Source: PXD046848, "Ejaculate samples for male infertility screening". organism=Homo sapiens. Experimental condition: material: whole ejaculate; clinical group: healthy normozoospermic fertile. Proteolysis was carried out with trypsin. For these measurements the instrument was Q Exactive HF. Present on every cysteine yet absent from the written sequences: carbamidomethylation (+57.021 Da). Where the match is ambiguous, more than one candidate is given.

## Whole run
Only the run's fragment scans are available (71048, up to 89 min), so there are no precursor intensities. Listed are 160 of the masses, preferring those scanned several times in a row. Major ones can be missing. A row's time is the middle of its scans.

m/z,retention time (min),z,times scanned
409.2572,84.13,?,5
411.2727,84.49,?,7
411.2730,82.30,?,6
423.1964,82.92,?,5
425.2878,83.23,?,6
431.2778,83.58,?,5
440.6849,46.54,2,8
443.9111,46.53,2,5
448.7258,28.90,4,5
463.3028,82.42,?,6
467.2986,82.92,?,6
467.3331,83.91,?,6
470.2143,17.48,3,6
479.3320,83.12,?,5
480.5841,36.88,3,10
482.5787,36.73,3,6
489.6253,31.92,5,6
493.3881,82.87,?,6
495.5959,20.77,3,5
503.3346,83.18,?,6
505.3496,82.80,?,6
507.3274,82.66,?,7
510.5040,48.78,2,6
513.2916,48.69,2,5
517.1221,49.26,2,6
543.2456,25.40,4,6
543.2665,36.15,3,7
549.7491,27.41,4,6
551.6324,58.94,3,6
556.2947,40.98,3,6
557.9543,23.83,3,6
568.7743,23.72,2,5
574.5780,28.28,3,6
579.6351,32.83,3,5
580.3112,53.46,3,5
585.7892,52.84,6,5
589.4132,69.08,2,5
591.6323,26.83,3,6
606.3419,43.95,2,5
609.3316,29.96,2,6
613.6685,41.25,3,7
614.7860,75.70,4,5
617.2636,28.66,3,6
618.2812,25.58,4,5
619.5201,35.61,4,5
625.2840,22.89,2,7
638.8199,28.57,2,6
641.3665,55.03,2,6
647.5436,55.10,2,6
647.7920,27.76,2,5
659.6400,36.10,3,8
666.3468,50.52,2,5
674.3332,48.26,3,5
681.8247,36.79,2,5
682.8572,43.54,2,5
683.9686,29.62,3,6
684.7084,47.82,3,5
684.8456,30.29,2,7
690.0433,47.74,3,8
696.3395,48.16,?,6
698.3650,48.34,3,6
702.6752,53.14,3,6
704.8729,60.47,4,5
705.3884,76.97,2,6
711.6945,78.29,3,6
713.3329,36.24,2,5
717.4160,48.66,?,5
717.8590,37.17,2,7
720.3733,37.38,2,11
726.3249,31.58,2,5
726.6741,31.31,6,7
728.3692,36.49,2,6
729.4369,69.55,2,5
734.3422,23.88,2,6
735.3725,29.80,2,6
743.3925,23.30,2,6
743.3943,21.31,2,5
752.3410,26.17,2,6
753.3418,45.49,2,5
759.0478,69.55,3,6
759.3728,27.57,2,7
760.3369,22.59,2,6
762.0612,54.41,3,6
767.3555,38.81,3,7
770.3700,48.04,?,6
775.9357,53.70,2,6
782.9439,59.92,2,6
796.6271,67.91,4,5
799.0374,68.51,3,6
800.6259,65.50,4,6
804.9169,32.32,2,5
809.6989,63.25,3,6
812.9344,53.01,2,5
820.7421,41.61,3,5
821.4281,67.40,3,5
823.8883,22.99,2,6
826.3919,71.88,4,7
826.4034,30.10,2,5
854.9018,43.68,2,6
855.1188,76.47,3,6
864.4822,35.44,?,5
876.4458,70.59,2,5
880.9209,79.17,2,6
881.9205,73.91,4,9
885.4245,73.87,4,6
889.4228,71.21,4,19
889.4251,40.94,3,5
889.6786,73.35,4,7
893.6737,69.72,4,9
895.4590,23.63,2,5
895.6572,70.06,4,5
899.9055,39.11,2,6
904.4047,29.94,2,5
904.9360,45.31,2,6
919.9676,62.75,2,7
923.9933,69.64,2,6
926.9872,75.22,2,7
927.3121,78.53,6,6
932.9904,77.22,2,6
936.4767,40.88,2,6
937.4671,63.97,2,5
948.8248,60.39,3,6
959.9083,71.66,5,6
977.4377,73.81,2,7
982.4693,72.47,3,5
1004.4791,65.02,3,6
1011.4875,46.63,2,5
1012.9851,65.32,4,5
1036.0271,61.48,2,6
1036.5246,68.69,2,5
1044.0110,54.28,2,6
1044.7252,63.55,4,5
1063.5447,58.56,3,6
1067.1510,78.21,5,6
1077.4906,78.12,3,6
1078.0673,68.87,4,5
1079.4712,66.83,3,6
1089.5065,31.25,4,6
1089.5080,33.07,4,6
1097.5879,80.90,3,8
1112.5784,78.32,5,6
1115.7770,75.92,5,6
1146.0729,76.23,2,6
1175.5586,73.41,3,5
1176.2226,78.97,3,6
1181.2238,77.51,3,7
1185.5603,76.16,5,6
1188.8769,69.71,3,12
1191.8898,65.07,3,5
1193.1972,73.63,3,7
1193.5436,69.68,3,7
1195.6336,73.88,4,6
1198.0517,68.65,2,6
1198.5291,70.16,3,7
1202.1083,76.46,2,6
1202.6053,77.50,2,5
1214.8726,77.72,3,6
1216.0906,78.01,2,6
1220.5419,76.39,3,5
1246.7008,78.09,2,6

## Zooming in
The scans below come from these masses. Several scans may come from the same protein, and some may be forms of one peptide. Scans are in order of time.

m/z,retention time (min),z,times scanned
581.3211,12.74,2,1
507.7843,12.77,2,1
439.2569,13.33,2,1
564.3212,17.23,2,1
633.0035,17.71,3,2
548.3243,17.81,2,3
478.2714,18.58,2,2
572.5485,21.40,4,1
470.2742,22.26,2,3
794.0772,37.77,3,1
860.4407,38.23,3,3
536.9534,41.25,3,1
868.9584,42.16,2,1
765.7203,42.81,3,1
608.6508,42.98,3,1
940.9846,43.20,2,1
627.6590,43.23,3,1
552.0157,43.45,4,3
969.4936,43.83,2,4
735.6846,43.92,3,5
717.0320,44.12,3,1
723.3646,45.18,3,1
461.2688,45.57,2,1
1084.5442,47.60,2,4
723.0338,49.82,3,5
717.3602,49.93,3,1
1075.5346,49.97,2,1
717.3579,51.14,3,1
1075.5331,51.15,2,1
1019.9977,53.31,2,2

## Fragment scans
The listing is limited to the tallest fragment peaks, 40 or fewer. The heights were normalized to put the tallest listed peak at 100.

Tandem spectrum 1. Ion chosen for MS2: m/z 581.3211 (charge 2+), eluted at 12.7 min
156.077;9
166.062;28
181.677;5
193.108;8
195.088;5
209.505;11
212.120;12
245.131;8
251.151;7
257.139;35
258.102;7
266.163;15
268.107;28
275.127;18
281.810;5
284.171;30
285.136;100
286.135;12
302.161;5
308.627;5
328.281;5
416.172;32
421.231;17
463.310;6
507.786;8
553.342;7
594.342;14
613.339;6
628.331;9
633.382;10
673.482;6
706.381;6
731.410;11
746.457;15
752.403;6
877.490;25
Matched peaks: 284.171 [y2 +HK], 421.231 [y3 +H], 633.382 [y5 +VI], 746.457 [y6 +I], 507.786 [y8(2+) +HM], 285.136 [b2 +FH], 416.172 [b3 +M], 628.331 [b5 +IV], 266.163 [y2-H2O], 257.139 [a2], 245.131 [MI internal], 251.151 [IH internal], 275.127 [HH internal]
Peptide call: FHMIVIHHK - 99%
From: Semenogelin-2 (SEMG2, Q02383)

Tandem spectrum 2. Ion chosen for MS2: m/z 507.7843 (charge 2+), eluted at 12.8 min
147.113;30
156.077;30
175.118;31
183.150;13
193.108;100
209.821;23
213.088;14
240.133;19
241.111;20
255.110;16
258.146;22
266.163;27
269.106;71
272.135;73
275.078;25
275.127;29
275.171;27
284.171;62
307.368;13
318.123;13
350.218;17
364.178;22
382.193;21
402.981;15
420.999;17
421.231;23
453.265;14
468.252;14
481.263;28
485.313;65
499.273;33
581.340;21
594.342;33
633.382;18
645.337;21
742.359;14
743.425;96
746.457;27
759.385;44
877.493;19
Compared with scan 1, this peptide measures about 147.07 Da lighter. The peaks in common include that scan's y2, y3, y5 and y6. Moved by the same mass: that scan's b3 to 269.106 (b2 here), b5 to 481.263 (b4 here).
Matched peaks: 147.113 [y1 +K], 284.171 [y2 +H], 421.231 [y3 +H], 633.382 [y5 +VI], 746.457 [y6 +I], 877.493 [y7 +M], 269.106 [b2 +HM], 382.193 [b3 +I], 481.263 [b4 +V], 594.342 [b5 +I], 364.178 [b3-H2O], 241.111 [a2], 453.265 [a4], 499.273 [p-NH3(2+)], 350.218 [VIH internal]
Peptide call: HMIVIHHK - 99%
From: Semenogelin-2 (SEMG2, Q02383)

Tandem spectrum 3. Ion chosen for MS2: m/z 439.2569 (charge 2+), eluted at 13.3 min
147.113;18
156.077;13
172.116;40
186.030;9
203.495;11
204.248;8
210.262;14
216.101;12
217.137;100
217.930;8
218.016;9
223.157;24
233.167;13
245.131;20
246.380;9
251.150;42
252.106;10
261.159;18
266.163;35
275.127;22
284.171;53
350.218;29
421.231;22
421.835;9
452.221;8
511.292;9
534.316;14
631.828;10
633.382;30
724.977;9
Relative to scan 2, the neutral mass is about 137.05 Da lighter. Shared peaks include that scan's y1, y2, y3 and y5. Moved by the same mass: that scan's b3 to 245.131 (b2 here).
Matched peaks: 147.113 [y1 +K], 284.171 [y2 +H], 421.231 [y3 +H], 534.316 [y4 +I], 633.382 [y5 +V], 245.131 [b2 +MI], 266.163 [y2-H2O], 217.137 [a2], 223.157 [IH-CO internal], 251.150 [IH internal], 275.127 [HH internal], 350.218 [VIH internal]
Peptide call: MIVIHHK - 99%
From: Semenogelin-2 (SEMG2, Q02383)

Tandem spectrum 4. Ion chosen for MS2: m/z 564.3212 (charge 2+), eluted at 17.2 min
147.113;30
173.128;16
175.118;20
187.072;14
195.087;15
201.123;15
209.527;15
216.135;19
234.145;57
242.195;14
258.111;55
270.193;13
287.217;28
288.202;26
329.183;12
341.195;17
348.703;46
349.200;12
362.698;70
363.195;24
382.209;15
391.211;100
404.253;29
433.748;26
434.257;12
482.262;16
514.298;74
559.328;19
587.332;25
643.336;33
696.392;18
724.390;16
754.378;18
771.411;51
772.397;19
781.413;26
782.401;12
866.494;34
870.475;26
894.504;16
Matched peaks: 147.113 [y1 +K], 234.145 [y2 +S], 404.253 [y4 +GL], 270.193 [b2 +RL], 587.332 [b4 +W[Dioxidation]V], 724.390 [b5 +H], 362.698 [b5(2+)], 781.413 [b6 +G], 391.211 [b6(2+)], 894.504 [b7 +L], 216.135 [y2-H2O], 382.209 [b6-H2O(2+)], 482.262 [b8-H2O(2+)], 242.195 [a2], 696.392 [a5], 173.128 [LS-CO internal], 195.087 [HG internal], 201.123 [LS internal]
Peptide call: RLW[Dioxidation]VHGLSK - 85%
From: Semenogelin-2 (SEMG2, Q02383) (or a close relative)

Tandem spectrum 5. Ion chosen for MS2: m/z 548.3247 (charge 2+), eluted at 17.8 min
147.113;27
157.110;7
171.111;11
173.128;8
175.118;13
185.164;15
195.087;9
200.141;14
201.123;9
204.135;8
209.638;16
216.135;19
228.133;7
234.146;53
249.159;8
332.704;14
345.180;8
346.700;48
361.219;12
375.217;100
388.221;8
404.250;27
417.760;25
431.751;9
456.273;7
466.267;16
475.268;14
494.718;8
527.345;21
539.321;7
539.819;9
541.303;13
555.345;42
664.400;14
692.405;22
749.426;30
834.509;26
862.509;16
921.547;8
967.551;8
Relative to scan 4, the neutral mass is about 31.99 Da lighter. Shared peaks include that scan's y1, y2 and y4. Shifted by that mass, divided by the ion's charge: that scan's b4 to 555.345, b5 to 692.405, b5(2+) to 346.700, b6 to 749.426, b6(2+) to 375.217.
Matched peaks: 147.113 [y1 +K], 234.146 [y2 +S], 404.250 [y4 +GL], 541.303 [y5 +H], 456.273 [b3 +RLW], 555.345 [b4 +V], 692.405 [b5 +H], 346.700 [b5(2+)], 749.426 [b6 +G], 375.217 [b6(2+)], 862.509 [b7 +L], 431.751 [b7(2+)], 475.268 [b8(2+) +S], 216.135 [y2-H2O], 921.547 [y8-H2O], 466.267 [b8-H2O(2+)], 527.345 [a4], 834.509 [a7], 539.321 [p-H2O(2+)], 539.819 [p-NH3(2+)], 171.111 [GL internal], 173.128 [LS-CO internal], 195.087 [HG internal], 201.123 [LS internal]
Peptide call: RLWVHGLSK - 99%
From: Semenogelin-2 (SEMG2, Q02383) (or a close relative)

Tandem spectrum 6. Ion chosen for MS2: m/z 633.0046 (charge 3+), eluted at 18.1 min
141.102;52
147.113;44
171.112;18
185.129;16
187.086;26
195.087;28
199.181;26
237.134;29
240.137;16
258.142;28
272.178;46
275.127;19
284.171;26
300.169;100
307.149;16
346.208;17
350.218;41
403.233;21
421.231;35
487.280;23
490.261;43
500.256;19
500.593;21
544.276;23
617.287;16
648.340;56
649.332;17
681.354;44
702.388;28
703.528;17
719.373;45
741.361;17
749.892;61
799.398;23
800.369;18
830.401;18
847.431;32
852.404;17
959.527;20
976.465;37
Matched peaks: 147.113 [y1 +K], 346.208 [y3 +AQ], 403.233 [y4 +G], 490.261 [y5 +S], 648.340 [y7 +SA], 719.373 [y8 +A], 847.431 [y9 +Q], 976.465 [y10 +E], 681.354 [y14(2+)], 749.892 [y15(2+) +H], 500.256 [y15(3+)], 300.169 [b2 +LW], 258.142 [y2-NH3], 544.276 [y6-NH3], 830.401 [y9-NH3], 741.361 [y15-NH3(2+)], 272.178 [a2], 171.112 [GL internal], 195.087 [HG internal], 237.134 [VH internal], 500.593 [y15(3+) M+1]
Peptide call: LWVHGLSKEQASASGAQK - 99%
From: Semenogelin-2 (SEMG2, Q02383)

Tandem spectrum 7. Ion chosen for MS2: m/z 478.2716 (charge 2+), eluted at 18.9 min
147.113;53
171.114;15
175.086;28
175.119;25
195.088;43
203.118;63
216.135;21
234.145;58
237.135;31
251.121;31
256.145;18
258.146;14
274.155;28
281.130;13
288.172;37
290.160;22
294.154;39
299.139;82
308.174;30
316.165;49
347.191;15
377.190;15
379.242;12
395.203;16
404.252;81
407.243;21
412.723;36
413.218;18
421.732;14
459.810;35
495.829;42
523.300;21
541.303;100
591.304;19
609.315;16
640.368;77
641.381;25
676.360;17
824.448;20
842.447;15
Compared with scan 5, this peptide measures about 140.11 Da lighter. Recurring here: scan 5's y1, y2, y4 and y5. Moved by the same mass: scan 5's b3 to 316.165 (b2 here), b6 to 609.315 (b5 here).
Matched peaks: 147.113 [y1 +K], 234.145 [y2 +S], 404.252 [y4 +GL], 541.303 [y5 +H], 640.368 [y6 +V], 842.447 [y7 +W[Oxidation]], 421.732 [y7(2+)], 316.165 [b2 +LW[Oxidation]], 609.315 [b5 +VHG], 216.135 [y2-H2O], 523.300 [y5-H2O], 824.448 [y7-H2O], 412.723 [y7-H2O(2+)], 413.218 [y7-NH3(2+)], 591.304 [b5-H2O], 288.172 [a2], 171.114 [GL internal], 195.088 [HG internal], 237.135 [VH internal], 258.146 [GLS internal], 294.154 [VHG internal], 308.174 [HGL internal], 395.203 [HGLS internal], 407.243 [VHGL internal]
Peptide call: LW[Oxidation]VHGLSK - 90%
From: Semenogelin-2 (SEMG2, Q02383) (or a close relative)

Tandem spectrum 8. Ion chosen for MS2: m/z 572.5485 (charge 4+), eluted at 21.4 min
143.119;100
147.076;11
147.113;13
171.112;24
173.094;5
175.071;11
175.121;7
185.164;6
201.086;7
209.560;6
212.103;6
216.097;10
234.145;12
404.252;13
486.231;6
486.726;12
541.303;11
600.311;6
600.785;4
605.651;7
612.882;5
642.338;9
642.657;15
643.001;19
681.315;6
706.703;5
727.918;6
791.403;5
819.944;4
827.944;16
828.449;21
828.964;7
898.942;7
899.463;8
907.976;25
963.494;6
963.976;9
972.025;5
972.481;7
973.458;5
Against scan 5, the neutral mass is about 1191.53 Da heavier. The peaks in common include scan 5's y1, y2, y4 and y5.
Matched peaks: 147.113 [y1 +K], 234.145 [y2 +S], 404.252 [y4 +GL], 541.303 [y5 +H], 827.944 [y14(2+)], 907.976 [y15(2+) +C], 605.651 [y15(3+)], 171.112 [b2 +GL], 899.463 [y15-NH3(2+)], 963.494 [y16-NH3(2+)], 143.119 [a2], 147.076 [SS-CO internal], 175.071 [SS internal], 216.097 [SQ internal], 828.449 [y14(2+) M+1]
Peptide call: GLSSQCSNTEKRLWVHGLSK - 90%
From: Semenogelin-2 (SEMG2, Q02383)

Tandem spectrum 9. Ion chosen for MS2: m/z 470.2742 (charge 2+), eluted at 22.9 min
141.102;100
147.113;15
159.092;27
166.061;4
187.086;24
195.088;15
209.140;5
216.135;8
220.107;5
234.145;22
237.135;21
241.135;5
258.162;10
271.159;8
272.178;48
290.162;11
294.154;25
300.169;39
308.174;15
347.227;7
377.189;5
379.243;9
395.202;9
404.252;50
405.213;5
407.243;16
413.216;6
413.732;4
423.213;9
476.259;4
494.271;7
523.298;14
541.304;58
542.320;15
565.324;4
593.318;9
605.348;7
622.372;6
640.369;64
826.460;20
Compared with scan 7, the neutral mass is about 15.99 Da lighter. The peaks in common include scan 7's y1, y2, y4, y5 and y6. Shifted by that mass, divided by the ion's charge: scan 7's b2 to 300.169, b5 to 593.318, y7 to 826.460, y7(2+) to 413.732.
Matched peaks: 147.113 [y1 +K], 234.145 [y2 +S], 347.227 [y3 +L], 404.252 [y4 +G], 541.304 [y5 +H], 271.159 [y5(2+)], 640.369 [y6 +V], 826.460 [y7 +W], 413.732 [y7(2+)], 300.169 [b2 +LW], 593.318 [b5 +VHG], 216.135 [y2-H2O], 523.298 [y5-H2O], 622.372 [y6-H2O], 405.213 [y7-NH3(2+)], 272.178 [a2], 565.324 [a5], 195.088 [HG internal], 209.140 [VH-CO internal], 237.135 [VH internal], 294.154 [VHG internal], 308.174 [HGL internal], 395.202 [HGLS internal], 407.243 [VHGL internal], 423.213 [WVH internal], 159.092 [imm(W)]
Peptide call: LWVHGLSK - 99%
From: Semenogelin-2 (SEMG2, Q02383) (or a close relative)

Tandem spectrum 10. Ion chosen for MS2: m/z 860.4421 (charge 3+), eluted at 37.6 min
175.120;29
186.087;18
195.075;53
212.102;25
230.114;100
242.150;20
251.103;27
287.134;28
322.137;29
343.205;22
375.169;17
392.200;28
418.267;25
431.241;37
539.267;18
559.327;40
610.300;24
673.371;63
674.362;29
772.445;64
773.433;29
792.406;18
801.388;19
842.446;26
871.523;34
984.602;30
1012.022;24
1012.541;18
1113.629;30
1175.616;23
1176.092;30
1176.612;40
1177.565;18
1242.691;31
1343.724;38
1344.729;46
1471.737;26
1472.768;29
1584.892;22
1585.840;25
Matched peaks: 175.120 [y1 +R], 431.241 [y3 +QQ], 559.327 [y4 +K], 673.371 [y5 +N], 772.445 [y6 +V], 871.523 [y7 +V], 984.602 [y8 +L], 1113.629 [y9 +E], 1242.691 [y10 +E], 1343.724 [y11 +T], 1584.892 [y13 +LQ], 1175.616 [y21(2+)], 230.114 [b2 +TQ], 287.134 [b3 +G], 212.102 [b2-H2O], 186.087 [QG internal], 242.150 [LQ internal], 251.103 [SY internal], 1344.729 [y11 M+1]
Peptide call: TQGGSQSSYVLQTEELVVNKQQR - 99%
From: Semenogelin-2 (SEMG2, Q02383)

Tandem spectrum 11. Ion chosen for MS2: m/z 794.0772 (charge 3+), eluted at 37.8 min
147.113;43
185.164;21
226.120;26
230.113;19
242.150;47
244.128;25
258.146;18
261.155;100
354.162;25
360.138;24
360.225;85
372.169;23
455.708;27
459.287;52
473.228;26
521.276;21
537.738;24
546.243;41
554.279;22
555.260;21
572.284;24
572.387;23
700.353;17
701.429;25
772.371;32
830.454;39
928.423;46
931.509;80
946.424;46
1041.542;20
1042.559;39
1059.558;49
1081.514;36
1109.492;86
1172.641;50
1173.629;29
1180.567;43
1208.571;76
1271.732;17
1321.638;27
Matched peaks: 147.113 [y1 +K], 261.155 [y2 +N], 360.225 [y3 +V], 459.287 [y4 +V], 572.387 [y5 +L], 701.429 [y6 +E], 830.454 [y7 +E], 931.509 [y8 +T], 1059.558 [y9 +Q], 1172.641 [y10 +L], 1271.732 [y11 +V], 772.371 [b8], 946.424 [b10 +SS], 1109.492 [b11 +Y], 555.260 [b11(2+)], 1208.571 [b12 +V], 1321.638 [b13 +L], 244.128 [y2-NH3], 1041.542 [y9-H2O], 1042.559 [y9-NH3], 521.276 [y9-H2O(2+)], 928.423 [b10-H2O], 546.243 [b11-H2O(2+)], 1180.567 [a12], 230.113 [TQ internal], 242.150 [LQ internal], 360.138 [TEE internal]
Peptide call: GRTQGGSQSSYVLQTEELVVNK - 99%
From: Semenogelin-2 (SEMG2, Q02383)

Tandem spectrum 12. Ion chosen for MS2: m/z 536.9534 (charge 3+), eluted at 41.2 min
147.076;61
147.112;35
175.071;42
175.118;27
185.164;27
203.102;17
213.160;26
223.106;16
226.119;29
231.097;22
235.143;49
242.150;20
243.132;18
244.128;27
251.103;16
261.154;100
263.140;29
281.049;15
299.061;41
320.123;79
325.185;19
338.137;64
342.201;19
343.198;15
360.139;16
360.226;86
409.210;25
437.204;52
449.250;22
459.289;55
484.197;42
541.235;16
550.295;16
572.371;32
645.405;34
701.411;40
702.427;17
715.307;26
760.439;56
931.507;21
Relative to scan 11, the neutral mass is about 771.37 Da lighter. The peaks in common include scan 11's y1, y2, y3, y4 and y8. Moved by the same mass: that scan's b12 to 437.204 (b4 here).
Matched peaks: 147.112 [y1 +K], 261.154 [y2 +N], 360.226 [y3 +V], 459.289 [y4 +V], 572.371 [y5 +L], 701.411 [y6 +E], 931.507 [y8 +TE], 175.071 [b2 +SS], 338.137 [b3 +Y], 437.204 [b4 +V], 550.295 [b5 +L], 244.128 [y2-NH3], 343.198 [y3-NH3], 342.201 [y6-H2O(2+)], 320.123 [b3-H2O], 147.076 [a2], 409.210 [a4], 185.164 [VL-CO internal], 203.102 [TE-CO internal], 213.160 [VL internal], 223.106 [SY-CO internal], 231.097 [TE internal], 235.143 [YV-CO internal], 242.150 [LQ internal], 243.132 [EL internal], 251.103 [SY internal], 263.140 [YV internal], 360.139 [TEE internal]
Peptide call: SSYVLQTEELVVNK - 99%
From: Semenogelin-2 (SEMG2, Q02383)

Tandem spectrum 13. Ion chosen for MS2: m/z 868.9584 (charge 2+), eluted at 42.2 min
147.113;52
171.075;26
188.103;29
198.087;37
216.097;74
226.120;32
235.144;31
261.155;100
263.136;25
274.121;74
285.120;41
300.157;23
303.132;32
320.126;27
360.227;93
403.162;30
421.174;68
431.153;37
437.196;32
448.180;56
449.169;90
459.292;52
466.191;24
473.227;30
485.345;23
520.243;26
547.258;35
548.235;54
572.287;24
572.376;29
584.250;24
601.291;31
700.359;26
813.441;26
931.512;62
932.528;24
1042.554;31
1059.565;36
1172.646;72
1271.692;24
Against scan 12, this peptide measures about 128.06 Da heavier. The peaks in common include that scan's y1, y2, y3, y4, y5 and y8. Shifted by that mass: that scan's b2 to 303.132 (b3 here), b3 to 466.191 (b4 here).
Matched peaks: 147.113 [y1 +K], 261.155 [y2 +N], 360.227 [y3 +V], 459.292 [y4 +V], 572.376 [y5 +L], 931.512 [y8 +TEE], 1059.565 [y9 +Q], 1172.646 [y10 +L], 216.097 [b2 +QS], 303.132 [b3 +S], 466.191 [b4 +Y], 813.441 [y7-NH3], 1042.554 [y9-NH3], 198.087 [b2-H2O], 285.120 [b3-H2O], 448.180 [b4-H2O], 449.169 [b4-NH3], 547.258 [b5-H2O], 548.235 [b5-NH3], 188.103 [a2], 473.227 [TEEL internal]
Peptide call: QSSYVLQTEELVVNK - 99%
From: Semenogelin-2 (SEMG2, Q02383)

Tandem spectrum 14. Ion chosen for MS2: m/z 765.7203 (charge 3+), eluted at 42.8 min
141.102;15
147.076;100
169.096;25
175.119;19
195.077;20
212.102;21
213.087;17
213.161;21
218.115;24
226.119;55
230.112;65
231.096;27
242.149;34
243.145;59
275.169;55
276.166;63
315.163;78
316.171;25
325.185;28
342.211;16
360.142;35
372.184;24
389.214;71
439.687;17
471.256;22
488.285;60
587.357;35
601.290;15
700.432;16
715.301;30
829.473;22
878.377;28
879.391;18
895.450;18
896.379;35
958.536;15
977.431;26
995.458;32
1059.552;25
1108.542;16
Compared with scan 10, the neutral mass is about 284.17 Da lighter. Shared peaks include scan 10's b2. Shifted by that mass: that scan's y3 to 147.076 (y1 here), y4 to 275.169 (y2 here), y5 to 389.214 (y3 here), y6 to 488.285 (y4 here), y7 to 587.357 (y5 here).
Matched peaks: 147.076 [y1 +Q], 275.169 [y2 +K], 389.214 [y3 +N], 488.285 [y4 +V], 587.357 [y5 +V], 700.432 [y6 +L], 829.473 [y7 +E], 958.536 [y8 +E], 1059.552 [y9 +T], 230.112 [b2 +TQ], 896.379 [b9], 995.458 [b10 +V], 1108.542 [b11 +L], 372.184 [y3-NH3], 471.256 [y4-NH3], 342.211 [y6-NH3(2+)], 212.102 [b2-H2O], 213.087 [b2-NH3], 715.301 [b8-H2O], 878.377 [b9-H2O], 977.431 [b10-H2O], 213.161 [VL internal], 231.096 [TE internal], 242.149 [LQ internal], 243.145 [NK internal], 360.142 [TEE internal]
Peptide call: TQGGSQSSYVLQTEELVVNKQ - 99%
From: Semenogelin-2 (SEMG2, Q02383)

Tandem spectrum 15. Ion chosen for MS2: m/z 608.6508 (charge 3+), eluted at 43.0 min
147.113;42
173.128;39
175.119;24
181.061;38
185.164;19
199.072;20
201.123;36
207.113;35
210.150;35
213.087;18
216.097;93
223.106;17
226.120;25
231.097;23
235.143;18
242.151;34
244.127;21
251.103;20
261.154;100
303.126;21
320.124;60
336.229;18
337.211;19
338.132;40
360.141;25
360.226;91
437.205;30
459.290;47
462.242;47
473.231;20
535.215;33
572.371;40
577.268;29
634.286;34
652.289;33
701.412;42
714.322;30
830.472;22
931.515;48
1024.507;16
Against scan 13, the neutral mass is about 87.03 Da heavier. The peaks in common include scan 13's y1, y2, y3, y4, y5 and y8. Moved by the same mass: that scan's b2 to 303.126 (b3 here).
Matched peaks: 147.113 [y1 +K], 261.154 [y2 +N], 360.226 [y3 +V], 459.290 [y4 +V], 572.371 [y5 +L], 701.412 [y6 +E], 830.472 [y7 +E], 931.515 [y8 +T], 216.097 [b2 +SQ], 303.126 [b3 +S], 652.289 [b6 +SYV], 244.127 [y2-NH3], 199.072 [b2-NH3], 535.215 [b5-H2O], 634.286 [b6-H2O], 213.087 [TE-H2O internal], 223.106 [SY-CO internal], 231.097 [TE internal], 251.103 [SY internal], 320.124 [SSY-H2O internal], 338.132 [SSY internal], 360.141 [TEE internal]
Peptide call: SQSSYVLQTEELVVNK - 99%
From: Semenogelin-2 (SEMG2, Q02383)

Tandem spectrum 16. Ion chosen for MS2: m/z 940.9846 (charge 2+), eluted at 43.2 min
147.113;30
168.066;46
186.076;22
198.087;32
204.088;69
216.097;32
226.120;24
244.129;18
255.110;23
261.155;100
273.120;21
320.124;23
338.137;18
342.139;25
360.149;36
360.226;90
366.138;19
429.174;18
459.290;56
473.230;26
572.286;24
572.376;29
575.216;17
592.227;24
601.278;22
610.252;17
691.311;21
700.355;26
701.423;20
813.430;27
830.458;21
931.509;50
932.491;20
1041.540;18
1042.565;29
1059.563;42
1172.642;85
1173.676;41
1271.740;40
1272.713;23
Compared with scan 15, the neutral mass is about 57.02 Da heavier. The peaks in common include scan 15's y1, y2, y3, y4, y5, y6, y7 and y8. Moved by the same mass: that scan's b2 to 273.120 (b3 here), b3 to 360.149 (b4 here).
Matched peaks: 147.113 [y1 +K], 261.155 [y2 +N], 360.226 [y3 +V], 459.290 [y4 +V], 572.376 [y5 +L], 701.423 [y6 +E], 830.458 [y7 +E], 931.509 [y8 +T], 1059.563 [y9 +Q], 1172.642 [y10 +L], 1271.740 [y11 +V], 273.120 [b3 +GSQ], 360.149 [b4 +S], 610.252 [b6 +SY], 244.129 [y2-NH3], 813.430 [y7-NH3], 1041.540 [y9-H2O], 255.110 [b3-H2O], 342.139 [b4-H2O], 429.174 [b5-H2O], 592.227 [b6-H2O], 691.311 [b7-H2O], 198.087 [SQ-H2O internal], 216.097 [SQ internal], 320.124 [SSY-H2O internal], 338.137 [SSY internal]
Peptide call: GSQSSYVLQTEELVVNK - 99%
From: Semenogelin-2 (SEMG2, Q02383)

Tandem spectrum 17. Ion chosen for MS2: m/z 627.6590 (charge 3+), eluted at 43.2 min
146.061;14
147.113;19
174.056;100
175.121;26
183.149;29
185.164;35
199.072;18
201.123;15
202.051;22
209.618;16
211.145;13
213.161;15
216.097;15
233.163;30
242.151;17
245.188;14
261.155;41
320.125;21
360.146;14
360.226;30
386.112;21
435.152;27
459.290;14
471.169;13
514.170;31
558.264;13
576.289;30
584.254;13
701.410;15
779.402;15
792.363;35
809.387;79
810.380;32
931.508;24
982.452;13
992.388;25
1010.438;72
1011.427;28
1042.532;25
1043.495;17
The same neutral mass as scan 16, at another charge and at about the same time. The peaks in common include that scan's b4, y1, y2, y3, y4, y6 and y8.
Matched peaks: 147.113 [y1 +K], 261.155 [y2 +N], 360.226 [y3 +V], 459.290 [y4 +V], 701.410 [y6 +EL], 931.508 [y8 +TE], 360.146 [b4], 1042.532 [y9-NH3]
Peptide call: GSQSSYVLQTEELVVNK - 90%
From: Semenogelin-2 (SEMG2, Q02383)

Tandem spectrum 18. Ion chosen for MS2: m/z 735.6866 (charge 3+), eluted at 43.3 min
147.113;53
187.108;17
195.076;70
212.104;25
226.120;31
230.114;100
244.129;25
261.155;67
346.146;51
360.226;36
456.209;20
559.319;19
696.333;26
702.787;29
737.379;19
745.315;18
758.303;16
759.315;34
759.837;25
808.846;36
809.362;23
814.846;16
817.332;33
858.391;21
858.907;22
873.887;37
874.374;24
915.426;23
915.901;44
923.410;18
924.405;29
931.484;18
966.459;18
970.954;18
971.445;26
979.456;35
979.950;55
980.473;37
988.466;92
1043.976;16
Matched peaks: 147.113 [y1 +K], 261.155 [y2 +N], 360.226 [y3 +V], 988.466 [y18(2+)], 230.114 [b2 +TQ], 244.129 [y2-NH3], 979.456 [y18-H2O(2+)], 979.950 [y18-NH3(2+)], 1043.976 [y19-NH3(2+)], 212.104 [b2-H2O]
Peptide call: TQGGSQSSYVLQTEELVVNK with a potassium ion in place of a proton (+37.956 Da); the site is not settled - 40%
From: Semenogelin-2 (SEMG2, Q02383), if the peptide is right

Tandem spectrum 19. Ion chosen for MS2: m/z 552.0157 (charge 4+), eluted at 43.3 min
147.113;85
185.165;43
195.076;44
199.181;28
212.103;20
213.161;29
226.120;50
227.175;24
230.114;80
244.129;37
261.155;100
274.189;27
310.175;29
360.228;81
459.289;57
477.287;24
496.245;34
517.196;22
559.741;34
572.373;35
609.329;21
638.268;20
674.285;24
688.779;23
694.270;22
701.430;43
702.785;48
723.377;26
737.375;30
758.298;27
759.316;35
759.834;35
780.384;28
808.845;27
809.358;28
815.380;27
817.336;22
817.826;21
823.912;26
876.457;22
Matched peaks: 147.113 [y1 +K], 261.155 [y2 +N], 360.228 [y3 +V], 459.289 [y4 +V], 572.373 [y5 +L], 701.430 [y6 +E], 780.384 [y13(2+)], 823.912 [y14(2+) +S], 230.114 [b2 +TQ], 244.129 [y2-NH3], 815.380 [y14-NH3(2+)], 212.103 [b2-H2O], 185.165 [VL-CO internal], 213.161 [VL internal]
Peptide call: TQGGSQSSYVLQTEELVVNK, carrying a potassium ion in place of a proton (+37.956 Da) at an undetermined site - 40%
From: Semenogelin-2 (SEMG2, Q02383), if the peptide is right

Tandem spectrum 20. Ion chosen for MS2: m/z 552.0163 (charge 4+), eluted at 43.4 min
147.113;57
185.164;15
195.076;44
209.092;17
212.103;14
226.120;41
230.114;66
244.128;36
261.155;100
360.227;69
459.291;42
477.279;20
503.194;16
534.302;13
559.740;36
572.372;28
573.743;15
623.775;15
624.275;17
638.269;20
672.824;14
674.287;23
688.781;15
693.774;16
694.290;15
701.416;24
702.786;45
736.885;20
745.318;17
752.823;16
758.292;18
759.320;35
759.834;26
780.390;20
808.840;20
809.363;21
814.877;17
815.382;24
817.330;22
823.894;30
Against scan 11, the neutral mass is about 175.17 Da lighter. Recurring here: that scan's y1, y2, y3, y4, y5 and y6.
Matched peaks: 147.113 [y1 +K], 261.155 [y2 +N], 360.227 [y3 +V], 459.291 [y4 +V], 572.372 [y5 +L], 701.416 [y6 +E], 736.885 [y12(2+)], 780.390 [y13(2+) +S], 823.894 [y14(2+) +S], 230.114 [b2 +TQ], 244.128 [y2-NH3], 815.382 [y14-NH3(2+)], 212.103 [b2-H2O]
Peptide call: TQGGSQSSYVLQTEELVVNK plus a potassium ion in place of a proton (+37.956 Da), site not determined - 90%
From: Semenogelin-2 (SEMG2, Q02383)

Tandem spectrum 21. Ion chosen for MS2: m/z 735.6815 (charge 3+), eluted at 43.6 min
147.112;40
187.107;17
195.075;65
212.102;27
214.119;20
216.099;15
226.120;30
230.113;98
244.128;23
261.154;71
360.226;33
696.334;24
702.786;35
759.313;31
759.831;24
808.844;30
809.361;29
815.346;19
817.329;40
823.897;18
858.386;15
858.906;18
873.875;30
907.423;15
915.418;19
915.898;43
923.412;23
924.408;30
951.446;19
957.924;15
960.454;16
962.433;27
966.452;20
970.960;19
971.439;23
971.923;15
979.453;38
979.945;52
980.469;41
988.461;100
Matched peaks: 147.112 [y1 +K], 261.154 [y2 +N], 360.226 [y3 +V], 823.897 [y14(2+)], 988.461 [y18(2+)], 230.113 [b2 +TQ], 244.128 [y2-NH3], 951.446 [y8-H2O], 979.453 [y18-H2O(2+)], 979.945 [y18-NH3(2+)], 212.102 [b2-H2O], 214.119 [VN internal], 216.099 [SQ internal]
Peptide call: TQGGSQSSYVLQTEELVVNK and a calcium ion in place of two protons (+37.947 Da), position not fixed by the fragments - 40%
From: Semenogelin-2 (SEMG2, Q02383), if the peptide is right

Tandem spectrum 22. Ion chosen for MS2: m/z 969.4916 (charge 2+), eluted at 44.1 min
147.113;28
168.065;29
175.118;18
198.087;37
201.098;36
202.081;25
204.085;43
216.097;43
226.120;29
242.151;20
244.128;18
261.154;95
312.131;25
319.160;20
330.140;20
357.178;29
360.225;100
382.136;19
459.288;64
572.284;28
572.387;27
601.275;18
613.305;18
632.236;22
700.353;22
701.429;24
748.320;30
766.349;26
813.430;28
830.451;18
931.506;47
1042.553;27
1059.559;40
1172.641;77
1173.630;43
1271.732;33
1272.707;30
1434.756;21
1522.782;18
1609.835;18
Compared with scan 17, the neutral mass is about 57.01 Da heavier. Shared peaks include that scan's y1, y2, y3, y4 and y8.
Matched peaks: 147.113 [y1 +K], 261.154 [y2 +N], 360.225 [y3 +V], 459.288 [y4 +V], 572.387 [y5 +L], 701.429 [y6 +E], 830.451 [y7 +E], 931.506 [y8 +T], 1059.559 [y9 +Q], 1172.641 [y10 +L], 1271.732 [y11 +V], 1434.756 [y12 +Y], 202.081 [b3 +GGS], 330.140 [b4 +Q], 766.349 [b8], 244.128 [y2-NH3], 813.430 [y7-NH3], 1042.553 [y9-NH3], 312.131 [b4-H2O], 748.320 [b8-H2O], 198.087 [SQ-H2O internal], 216.097 [SQ internal], 242.151 [LQ internal]
Peptide call: GGSQSSYVLQTEELVVNK - 99%
From: Semenogelin-2 (SEMG2, Q02383)

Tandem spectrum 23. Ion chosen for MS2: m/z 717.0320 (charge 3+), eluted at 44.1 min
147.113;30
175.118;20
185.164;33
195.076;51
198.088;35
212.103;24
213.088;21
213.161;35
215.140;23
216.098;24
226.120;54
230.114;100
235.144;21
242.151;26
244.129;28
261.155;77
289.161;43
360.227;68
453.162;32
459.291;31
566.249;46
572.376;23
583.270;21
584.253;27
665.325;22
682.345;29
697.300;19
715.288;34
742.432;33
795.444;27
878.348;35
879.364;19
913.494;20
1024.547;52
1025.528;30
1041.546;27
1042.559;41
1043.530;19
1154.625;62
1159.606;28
Matched peaks: 147.113 [y1 +K], 261.155 [y2 +N], 360.227 [y3 +V], 459.291 [y4 +V], 572.376 [y5 +L], 913.494 [y8 +T[Dehydrated]EE], 1041.546 [y9 +Q], 1154.625 [y10 +L], 230.114 [b2 +TQ], 244.129 [y2-NH3], 1024.547 [y9-NH3], 212.103 [b2-H2O], 213.088 [b2-NH3], 715.288 [b8-H2O], 878.348 [b9-H2O], 185.164 [VL-CO internal], 198.088 [SQ-H2O internal], 213.161 [VL internal], 216.098 [SQ internal], 242.151 [LQ internal]
Peptide call: TQGGSQSSYVLQT[Dehydrated]EELVVNK - 15% or TQGGSQSSYVLQTE[Dehydrated]ELVVNK - 10% or TQGGSQSSYVLQTEE[Dehydrated]LVVNK - 10%
Too few site-determining ions to place the modification firmly.
From: Semenogelin-2 (SEMG2, Q02383), if the peptide is right

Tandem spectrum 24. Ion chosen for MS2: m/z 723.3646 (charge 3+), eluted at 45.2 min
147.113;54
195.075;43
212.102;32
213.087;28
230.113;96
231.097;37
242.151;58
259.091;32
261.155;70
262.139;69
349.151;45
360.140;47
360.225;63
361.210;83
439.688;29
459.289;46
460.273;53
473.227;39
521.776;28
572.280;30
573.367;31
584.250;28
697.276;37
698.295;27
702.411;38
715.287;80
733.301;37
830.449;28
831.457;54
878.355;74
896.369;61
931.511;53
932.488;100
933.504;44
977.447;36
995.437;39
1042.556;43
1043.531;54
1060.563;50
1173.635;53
Compared with scan 14, the neutral mass is about 127.07 Da lighter. Recurring here: that scan's b2, b9 and b10. Moved by the same mass: that scan's y3 to 262.139 (y2 here), y4 to 361.210 (y3 here), y6 to 573.367 (y5 here), y7 to 702.411 (y6 here), y8 to 831.457 (y7 here).
Matched peaks: 147.113 [y1 +K], 262.139 [y2 +N[Deamidated]], 361.210 [y3 +V], 460.273 [y4 +V], 573.367 [y5 +L], 702.411 [y6 +E], 831.457 [y7 +E], 932.488 [y8 +T], 1060.563 [y9 +Q], 1173.635 [y10 +L], 230.113 [b2 +TQ], 733.301 [b8], 896.369 [b9 +Y], 995.437 [b10 +V], 1042.556 [y9-H2O], 1043.531 [y9-NH3], 521.776 [y9-H2O(2+)], 212.102 [b2-H2O], 213.087 [b2-NH3], 715.287 [b8-H2O], 878.355 [b9-H2O], 977.447 [b10-H2O], 231.097 [TE internal], 242.151 [LQ internal], 259.091 [EE internal], 360.140 [TEE internal], 473.227 [TEEL internal]
Peptide call: TQGGSQSSYVLQTEELVVN[Deamidated]K - 98%
From: Semenogelin-2 (SEMG2, Q02383)

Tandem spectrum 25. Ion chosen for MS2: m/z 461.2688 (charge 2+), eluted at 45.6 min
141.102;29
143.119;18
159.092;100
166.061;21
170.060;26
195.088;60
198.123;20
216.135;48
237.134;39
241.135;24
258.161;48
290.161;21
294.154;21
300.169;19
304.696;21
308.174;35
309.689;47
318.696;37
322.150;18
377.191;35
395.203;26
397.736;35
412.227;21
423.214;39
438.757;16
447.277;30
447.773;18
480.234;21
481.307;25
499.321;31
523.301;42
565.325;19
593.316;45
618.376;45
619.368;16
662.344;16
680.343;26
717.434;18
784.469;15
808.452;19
Relative to scan 9, this peptide measures about 18.01 Da lighter. Recurring here: scan 9's b2 and b5. Shifted by that mass: that scan's y2 to 216.135, y5 to 523.301, y7 to 808.452.
Matched peaks: 216.135 [y2 +S[Dehydrated]K], 523.301 [y5 +HGL], 808.452 [y7 +WV], 300.169 [b2 +LW], 593.316 [b5 +VHG], 198.123 [y2-H2O], 565.325 [a5], 308.174 [HGL internal], 377.191 [HGLS[Dehydrated] internal], 423.214 [WVH internal], 480.234 [WVHG internal], 159.092 [imm(W)]
Peptide call: LWVHGLS[Dehydrated]K - 55%
From: Semenogelin-2 (SEMG2, Q02383) (or a close relative), if the peptide is right

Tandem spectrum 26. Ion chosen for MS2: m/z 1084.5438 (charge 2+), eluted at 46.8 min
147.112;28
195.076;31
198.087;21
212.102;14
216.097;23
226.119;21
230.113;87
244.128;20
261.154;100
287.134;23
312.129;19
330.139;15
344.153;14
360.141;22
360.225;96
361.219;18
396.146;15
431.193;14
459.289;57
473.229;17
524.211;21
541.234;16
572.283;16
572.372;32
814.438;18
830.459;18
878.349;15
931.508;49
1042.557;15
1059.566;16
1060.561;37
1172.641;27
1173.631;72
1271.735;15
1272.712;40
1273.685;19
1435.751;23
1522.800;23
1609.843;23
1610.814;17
The same neutral mass as scan 24, at another charge, but 2 min later. A modification may sit on another residue here, which would move the fragments between the two sites. The peaks in common include scan 24's b2, y1, y9 and y10.
Matched peaks: 147.112 [y1 +K], 261.154 [y2 +N], 360.225 [y3 +V], 459.289 [y4 +V], 572.372 [y5 +L], 830.459 [y7 +EE], 931.508 [y8 +T], 1060.561 [y9 +Q[Deamidated]], 1173.631 [y10 +L], 1272.712 [y11 +V], 1435.751 [y12 +Y], 1522.800 [y13 +S], 1609.843 [y14 +S], 230.113 [b2 +TQ], 287.134 [b3 +G], 344.153 [b4 +G], 431.193 [b5 +S], 244.128 [y2-NH3], 1042.557 [y9-H2O], 212.102 [b2-H2O], 541.234 [b6-H2O], 878.349 [b9-H2O], 198.087 [SQ-H2O internal], 216.097 [SQ internal], 330.139 [QGGS internal], 360.141 [Q[Deamidated]TE internal]
Peptide call: TQGGSQSSYVLQ[Deamidated]TEELVVNK - 95%
From: Semenogelin-2 (SEMG2, Q02383)

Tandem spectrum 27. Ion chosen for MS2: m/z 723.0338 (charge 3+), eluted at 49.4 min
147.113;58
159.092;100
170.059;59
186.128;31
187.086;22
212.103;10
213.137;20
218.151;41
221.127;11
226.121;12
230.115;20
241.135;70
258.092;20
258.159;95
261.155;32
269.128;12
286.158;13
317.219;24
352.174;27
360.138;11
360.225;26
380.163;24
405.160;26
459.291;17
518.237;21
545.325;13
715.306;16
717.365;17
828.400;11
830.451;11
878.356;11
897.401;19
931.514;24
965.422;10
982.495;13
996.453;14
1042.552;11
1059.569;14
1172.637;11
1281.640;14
Relative to scan 24, the neutral mass is about 0.99 Da lighter. Recurring here: scan 24's b2 and y1. Shifted by that mass: scan 24's y2 to 261.155, y3 to 360.225, y4 to 459.291, y7 to 830.451, y8 to 931.514.
Matched peaks: 147.113 [y1 +K], 261.155 [y2 +N], 360.225 [y3 +V], 459.291 [y4 +V], 830.451 [y7 +EEL], 931.514 [y8 +T], 1059.569 [y9 +Q], 1172.637 [y10 +L], 230.115 [b2 +TQ], 1042.552 [y9-NH3], 212.103 [b2-H2O], 269.128 [b3-H2O], 715.306 [b8-H2O], 878.356 [b9-H2O], 717.365 [p-NH3(3+)], 360.138 [TEE internal]
Peptide call: TQGGSQSSYVLQTEELVVNK - 90%
From: Semenogelin-2 (SEMG2, Q02383)

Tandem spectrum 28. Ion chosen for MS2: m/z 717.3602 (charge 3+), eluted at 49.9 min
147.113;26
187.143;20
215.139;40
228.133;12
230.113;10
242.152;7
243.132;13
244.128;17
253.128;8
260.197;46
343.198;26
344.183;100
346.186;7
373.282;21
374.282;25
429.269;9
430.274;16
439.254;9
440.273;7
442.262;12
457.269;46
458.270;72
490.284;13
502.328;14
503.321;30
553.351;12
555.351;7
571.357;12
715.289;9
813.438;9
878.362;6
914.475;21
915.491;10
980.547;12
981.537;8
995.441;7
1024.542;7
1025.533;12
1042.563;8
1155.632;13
Matched peaks: 147.113 [y1 +K], 244.128 [y2 +N[Ammonia-loss]], 343.198 [y3 +V], 442.262 [y4 +V], 555.351 [y5 +L], 813.438 [y7 +EE], 914.475 [y8 +T], 1155.632 [y10 +LQ], 230.113 [b2 +TQ], 995.441 [b10], 1024.542 [y9-H2O], 1025.533 [y9-NH3], 715.289 [b8-H2O], 878.362 [b9-H2O]
Peptide call: TQGGSQSSYVLQTEELVVN[Ammonia-loss]K - 40%
From: Semenogelin-2 (SEMG2, Q02383), if the peptide is right

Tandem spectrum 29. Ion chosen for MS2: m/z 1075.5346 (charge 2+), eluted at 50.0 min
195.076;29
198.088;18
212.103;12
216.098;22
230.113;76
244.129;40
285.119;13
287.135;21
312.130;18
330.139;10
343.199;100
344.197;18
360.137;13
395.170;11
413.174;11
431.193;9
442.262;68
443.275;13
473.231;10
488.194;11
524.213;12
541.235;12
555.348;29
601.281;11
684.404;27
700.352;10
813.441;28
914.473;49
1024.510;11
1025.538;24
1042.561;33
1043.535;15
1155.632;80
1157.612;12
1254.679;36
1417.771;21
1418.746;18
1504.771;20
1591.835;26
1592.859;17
Against scan 27, this peptide measures about 17.02 Da lighter. The peaks in common include that scan's b2. Shifted by that mass: scan 27's y2 to 244.129, y3 to 343.199, y4 to 442.262, y7 to 813.441, y8 to 914.473.
Matched peaks: 244.129 [y2 +N[Ammonia-loss]K], 343.199 [y3 +V], 442.262 [y4 +V], 555.348 [y5 +L], 684.404 [y6 +E], 813.441 [y7 +E], 914.473 [y8 +T], 1042.561 [y9 +Q], 1155.632 [y10 +L], 1254.679 [y11 +V], 1417.771 [y12 +Y], 1504.771 [y13 +S], 1591.835 [y14 +S], 230.113 [b2 +TQ], 287.135 [b3 +G], 431.193 [b5 +GS], 212.103 [b2-H2O], 413.174 [b5-H2O], 541.235 [b6-H2O], 198.088 [SQ-H2O internal], 216.098 [SQ internal], 330.139 [QGGS internal]
Peptide call: TQGGSQSSYVLQTEELVVN[Ammonia-loss]K - 75%
From: Semenogelin-2 (SEMG2, Q02383), if the peptide is right

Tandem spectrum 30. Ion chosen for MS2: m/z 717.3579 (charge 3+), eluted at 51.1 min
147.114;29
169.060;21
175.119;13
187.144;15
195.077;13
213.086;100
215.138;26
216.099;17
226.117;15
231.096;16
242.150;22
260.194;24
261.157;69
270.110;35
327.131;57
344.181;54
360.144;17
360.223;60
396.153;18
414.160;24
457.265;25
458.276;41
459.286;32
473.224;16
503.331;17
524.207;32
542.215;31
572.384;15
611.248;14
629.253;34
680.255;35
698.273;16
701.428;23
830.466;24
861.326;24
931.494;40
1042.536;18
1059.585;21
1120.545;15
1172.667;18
Relative to scan 27, this peptide measures about 17.03 Da lighter. The peaks in common include scan 27's y1, y2, y3, y4, y7, y8 and y9. Shifted by that mass: that scan's b2 to 213.086.
Matched peaks: 147.114 [y1 +K], 261.157 [y2 +N], 360.223 [y3 +V], 459.286 [y4 +V], 572.384 [y5 +L], 701.428 [y6 +E], 830.466 [y7 +E], 931.494 [y8 +T], 1059.585 [y9 +Q], 1172.667 [y10 +L], 213.086 [b2 +TQ[Ammonia-loss]], 270.110 [b3 +G], 327.131 [b4 +G], 414.160 [b5 +S], 542.215 [b6 +Q], 629.253 [b7 +S], 1042.536 [y9-NH3], 195.077 [b2-H2O], 396.153 [b5-H2O], 524.207 [b6-H2O], 611.248 [b7-H2O], 698.273 [b8-H2O], 861.326 [b9-H2O], 169.060 [Q[Ammonia-loss]G internal], 216.099 [SQ internal], 231.096 [TE internal], 242.150 [LQ internal], 360.144 [TEE internal], 473.224 [TEEL internal]
Peptide call: TQ[Ammonia-loss]GGSQSSYVLQTEELVVNK - 75%
From: Semenogelin-2 (SEMG2, Q02383), if the peptide is right

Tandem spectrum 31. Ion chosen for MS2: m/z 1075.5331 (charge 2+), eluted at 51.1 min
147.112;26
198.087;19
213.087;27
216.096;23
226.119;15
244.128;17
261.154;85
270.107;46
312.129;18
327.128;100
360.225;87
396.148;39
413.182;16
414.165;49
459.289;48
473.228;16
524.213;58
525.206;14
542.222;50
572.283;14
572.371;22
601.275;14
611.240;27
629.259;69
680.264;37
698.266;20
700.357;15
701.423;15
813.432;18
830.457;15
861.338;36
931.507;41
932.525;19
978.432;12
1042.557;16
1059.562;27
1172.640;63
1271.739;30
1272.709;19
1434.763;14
Against scan 27, the neutral mass is about 17.03 Da lighter. Recurring here: that scan's y1, y2, y3, y4, y7, y8, y9 and y10. Shifted by that mass: scan 27's b2 to 213.087.
Matched peaks: 147.112 [y1 +K], 261.154 [y2 +N], 360.225 [y3 +V], 459.289 [y4 +V], 572.371 [y5 +L], 701.423 [y6 +E], 830.457 [y7 +E], 931.507 [y8 +T], 1059.562 [y9 +Q], 1172.640 [y10 +L], 1271.739 [y11 +V], 1434.763 [y12 +Y], 213.087 [b2 +TQ[Ammonia-loss]], 270.107 [b3 +G], 327.128 [b4 +G], 414.165 [b5 +S], 542.222 [b6 +Q], 629.259 [b7 +S], 978.432 [b10 +SYV], 244.128 [y2-NH3], 813.432 [y7-NH3], 1042.557 [y9-NH3], 396.148 [b5-H2O], 524.213 [b6-H2O], 611.240 [b7-H2O], 698.266 [b8-H2O], 861.338 [b9-H2O], 198.087 [SQ-H2O internal], 216.096 [SQ internal]
Peptide call: TQ[Ammonia-loss]GGSQSSYVLQTEELVVNK - 70%
From: Semenogelin-2 (SEMG2, Q02383), if the peptide is right

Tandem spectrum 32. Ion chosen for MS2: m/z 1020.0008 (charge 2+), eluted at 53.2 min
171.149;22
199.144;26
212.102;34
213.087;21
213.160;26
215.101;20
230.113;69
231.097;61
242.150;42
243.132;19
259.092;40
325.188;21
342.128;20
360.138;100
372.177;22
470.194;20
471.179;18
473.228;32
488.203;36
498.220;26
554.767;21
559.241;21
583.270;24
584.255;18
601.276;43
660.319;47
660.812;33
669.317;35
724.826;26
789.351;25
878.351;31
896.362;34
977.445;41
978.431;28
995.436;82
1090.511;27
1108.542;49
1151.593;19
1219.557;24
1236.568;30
Against scan 14, this peptide measures about 256.15 Da lighter. Recurring here: scan 14's b2, b9, b10 and b11.
Matched peaks: 230.113 [b2 +TQ], 559.241 [b6], 896.362 [b9 +SSY], 995.436 [b10 +V], 1108.542 [b11 +L], 1236.568 [b12 +Q], 215.101 [y2-NH3], 212.102 [b2-H2O], 213.087 [b2-NH3], 878.351 [b9-H2O], 977.445 [b10-H2O], 978.431 [b10-NH3], 1090.511 [b11-H2O], 1219.557 [b12-NH3], 342.128 [TEE-H2O internal], 360.138 [TEE internal]
Peptide call: TQGGSQSSYVLQTEELVVN - 90%
From: Semenogelin-2 (SEMG2, Q02383)

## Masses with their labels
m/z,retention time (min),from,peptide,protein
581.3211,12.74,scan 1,FHMIVIHHK,SEMG2
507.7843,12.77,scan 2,HMIVIHHK,SEMG2
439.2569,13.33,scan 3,MIVIHHK,SEMG2
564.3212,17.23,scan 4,RLW[Dioxidation]VHGLSK,SEMG2 (or a close relative)
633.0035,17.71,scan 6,LWVHGLSKEQASASGAQK,SEMG2
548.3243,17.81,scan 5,RLWVHGLSK,SEMG2 (or a close relative)
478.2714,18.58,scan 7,LW[Oxidation]VHGLSK,SEMG2 (or a close relative)
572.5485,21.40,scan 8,GLSSQCSNTEKRLWVHGLSK,SEMG2
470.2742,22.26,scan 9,LWVHGLSK,SEMG2 (or a close relative)
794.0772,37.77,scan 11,GRTQGGSQSSYVLQTEELVVNK,SEMG2
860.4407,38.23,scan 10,TQGGSQSSYVLQTEELVVNKQQR,SEMG2
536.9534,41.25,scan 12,SSYVLQTEELVVNK,SEMG2
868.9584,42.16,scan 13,QSSYVLQTEELVVNK,SEMG2
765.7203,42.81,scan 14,TQGGSQSSYVLQTEELVVNKQ,SEMG2
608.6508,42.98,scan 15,SQSSYVLQTEELVVNK,SEMG2
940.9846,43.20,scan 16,GSQSSYVLQTEELVVNK,SEMG2
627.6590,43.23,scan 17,GSQSSYVLQTEELVVNK,SEMG2
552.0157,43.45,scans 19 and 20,"TQGGSQSSYVLQTEELVVNK, carrying a potassium ion in place of a proton (+37.956 Da) at an undetermined site",SEMG2
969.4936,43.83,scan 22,GGSQSSYVLQTEELVVNK,SEMG2
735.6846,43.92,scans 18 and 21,TQGGSQSSYVLQTEELVVNK + a calcium ion in place of two protons (+37.947 Da) (site open) (only a guess),"SEMG2, if the peptide is right"
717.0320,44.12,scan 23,TQGGSQSSYVLQT[Dehydrated]EELVVNK (only a guess),"SEMG2, if the peptide is right"
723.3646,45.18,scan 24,TQGGSQSSYVLQTEELVVN[Deamidated]K,SEMG2
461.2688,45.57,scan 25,LWVHGLS[Dehydrated]K (uncertain),"SEMG2 (or a close relative), if the peptide is right"
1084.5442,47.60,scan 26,TQGGSQSSYVLQ[Deamidated]TEELVVNK,SEMG2
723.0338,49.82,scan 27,TQGGSQSSYVLQTEELVVNK,SEMG2
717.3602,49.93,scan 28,TQGGSQSSYVLQTEELVVN[Ammonia-loss]K (only a guess),"SEMG2, if the peptide is right"
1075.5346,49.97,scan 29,TQGGSQSSYVLQTEELVVN[Ammonia-loss]K (uncertain),"SEMG2, if the peptide is right"
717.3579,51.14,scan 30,TQ[Ammonia-loss]GGSQSSYVLQTEELVVNK (uncertain),"SEMG2, if the peptide is right"
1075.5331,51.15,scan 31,TQ[Ammonia-loss]GGSQSSYVLQTEELVVNK (uncertain),"SEMG2, if the peptide is right"
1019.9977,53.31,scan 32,TQGGSQSSYVLQTEELVVN,SEMG2

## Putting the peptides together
- Scans 1, 2, 3, 4, 5, 6, 7, 8, 9, 10, 11, 12, 13, 14, 15, 16, 17, 20, 22, 24, 26, 27 and 32: 17 peptides of Semenogelin-2 (SEMG2, Q02383). These scans cover residues 123-131 and 154-208 of its 582 residues. 2 of the peptides could also come from a close relative. Scans 18, 19, 21, 23, 25, 28, 29, 30 and 31 may belong here too.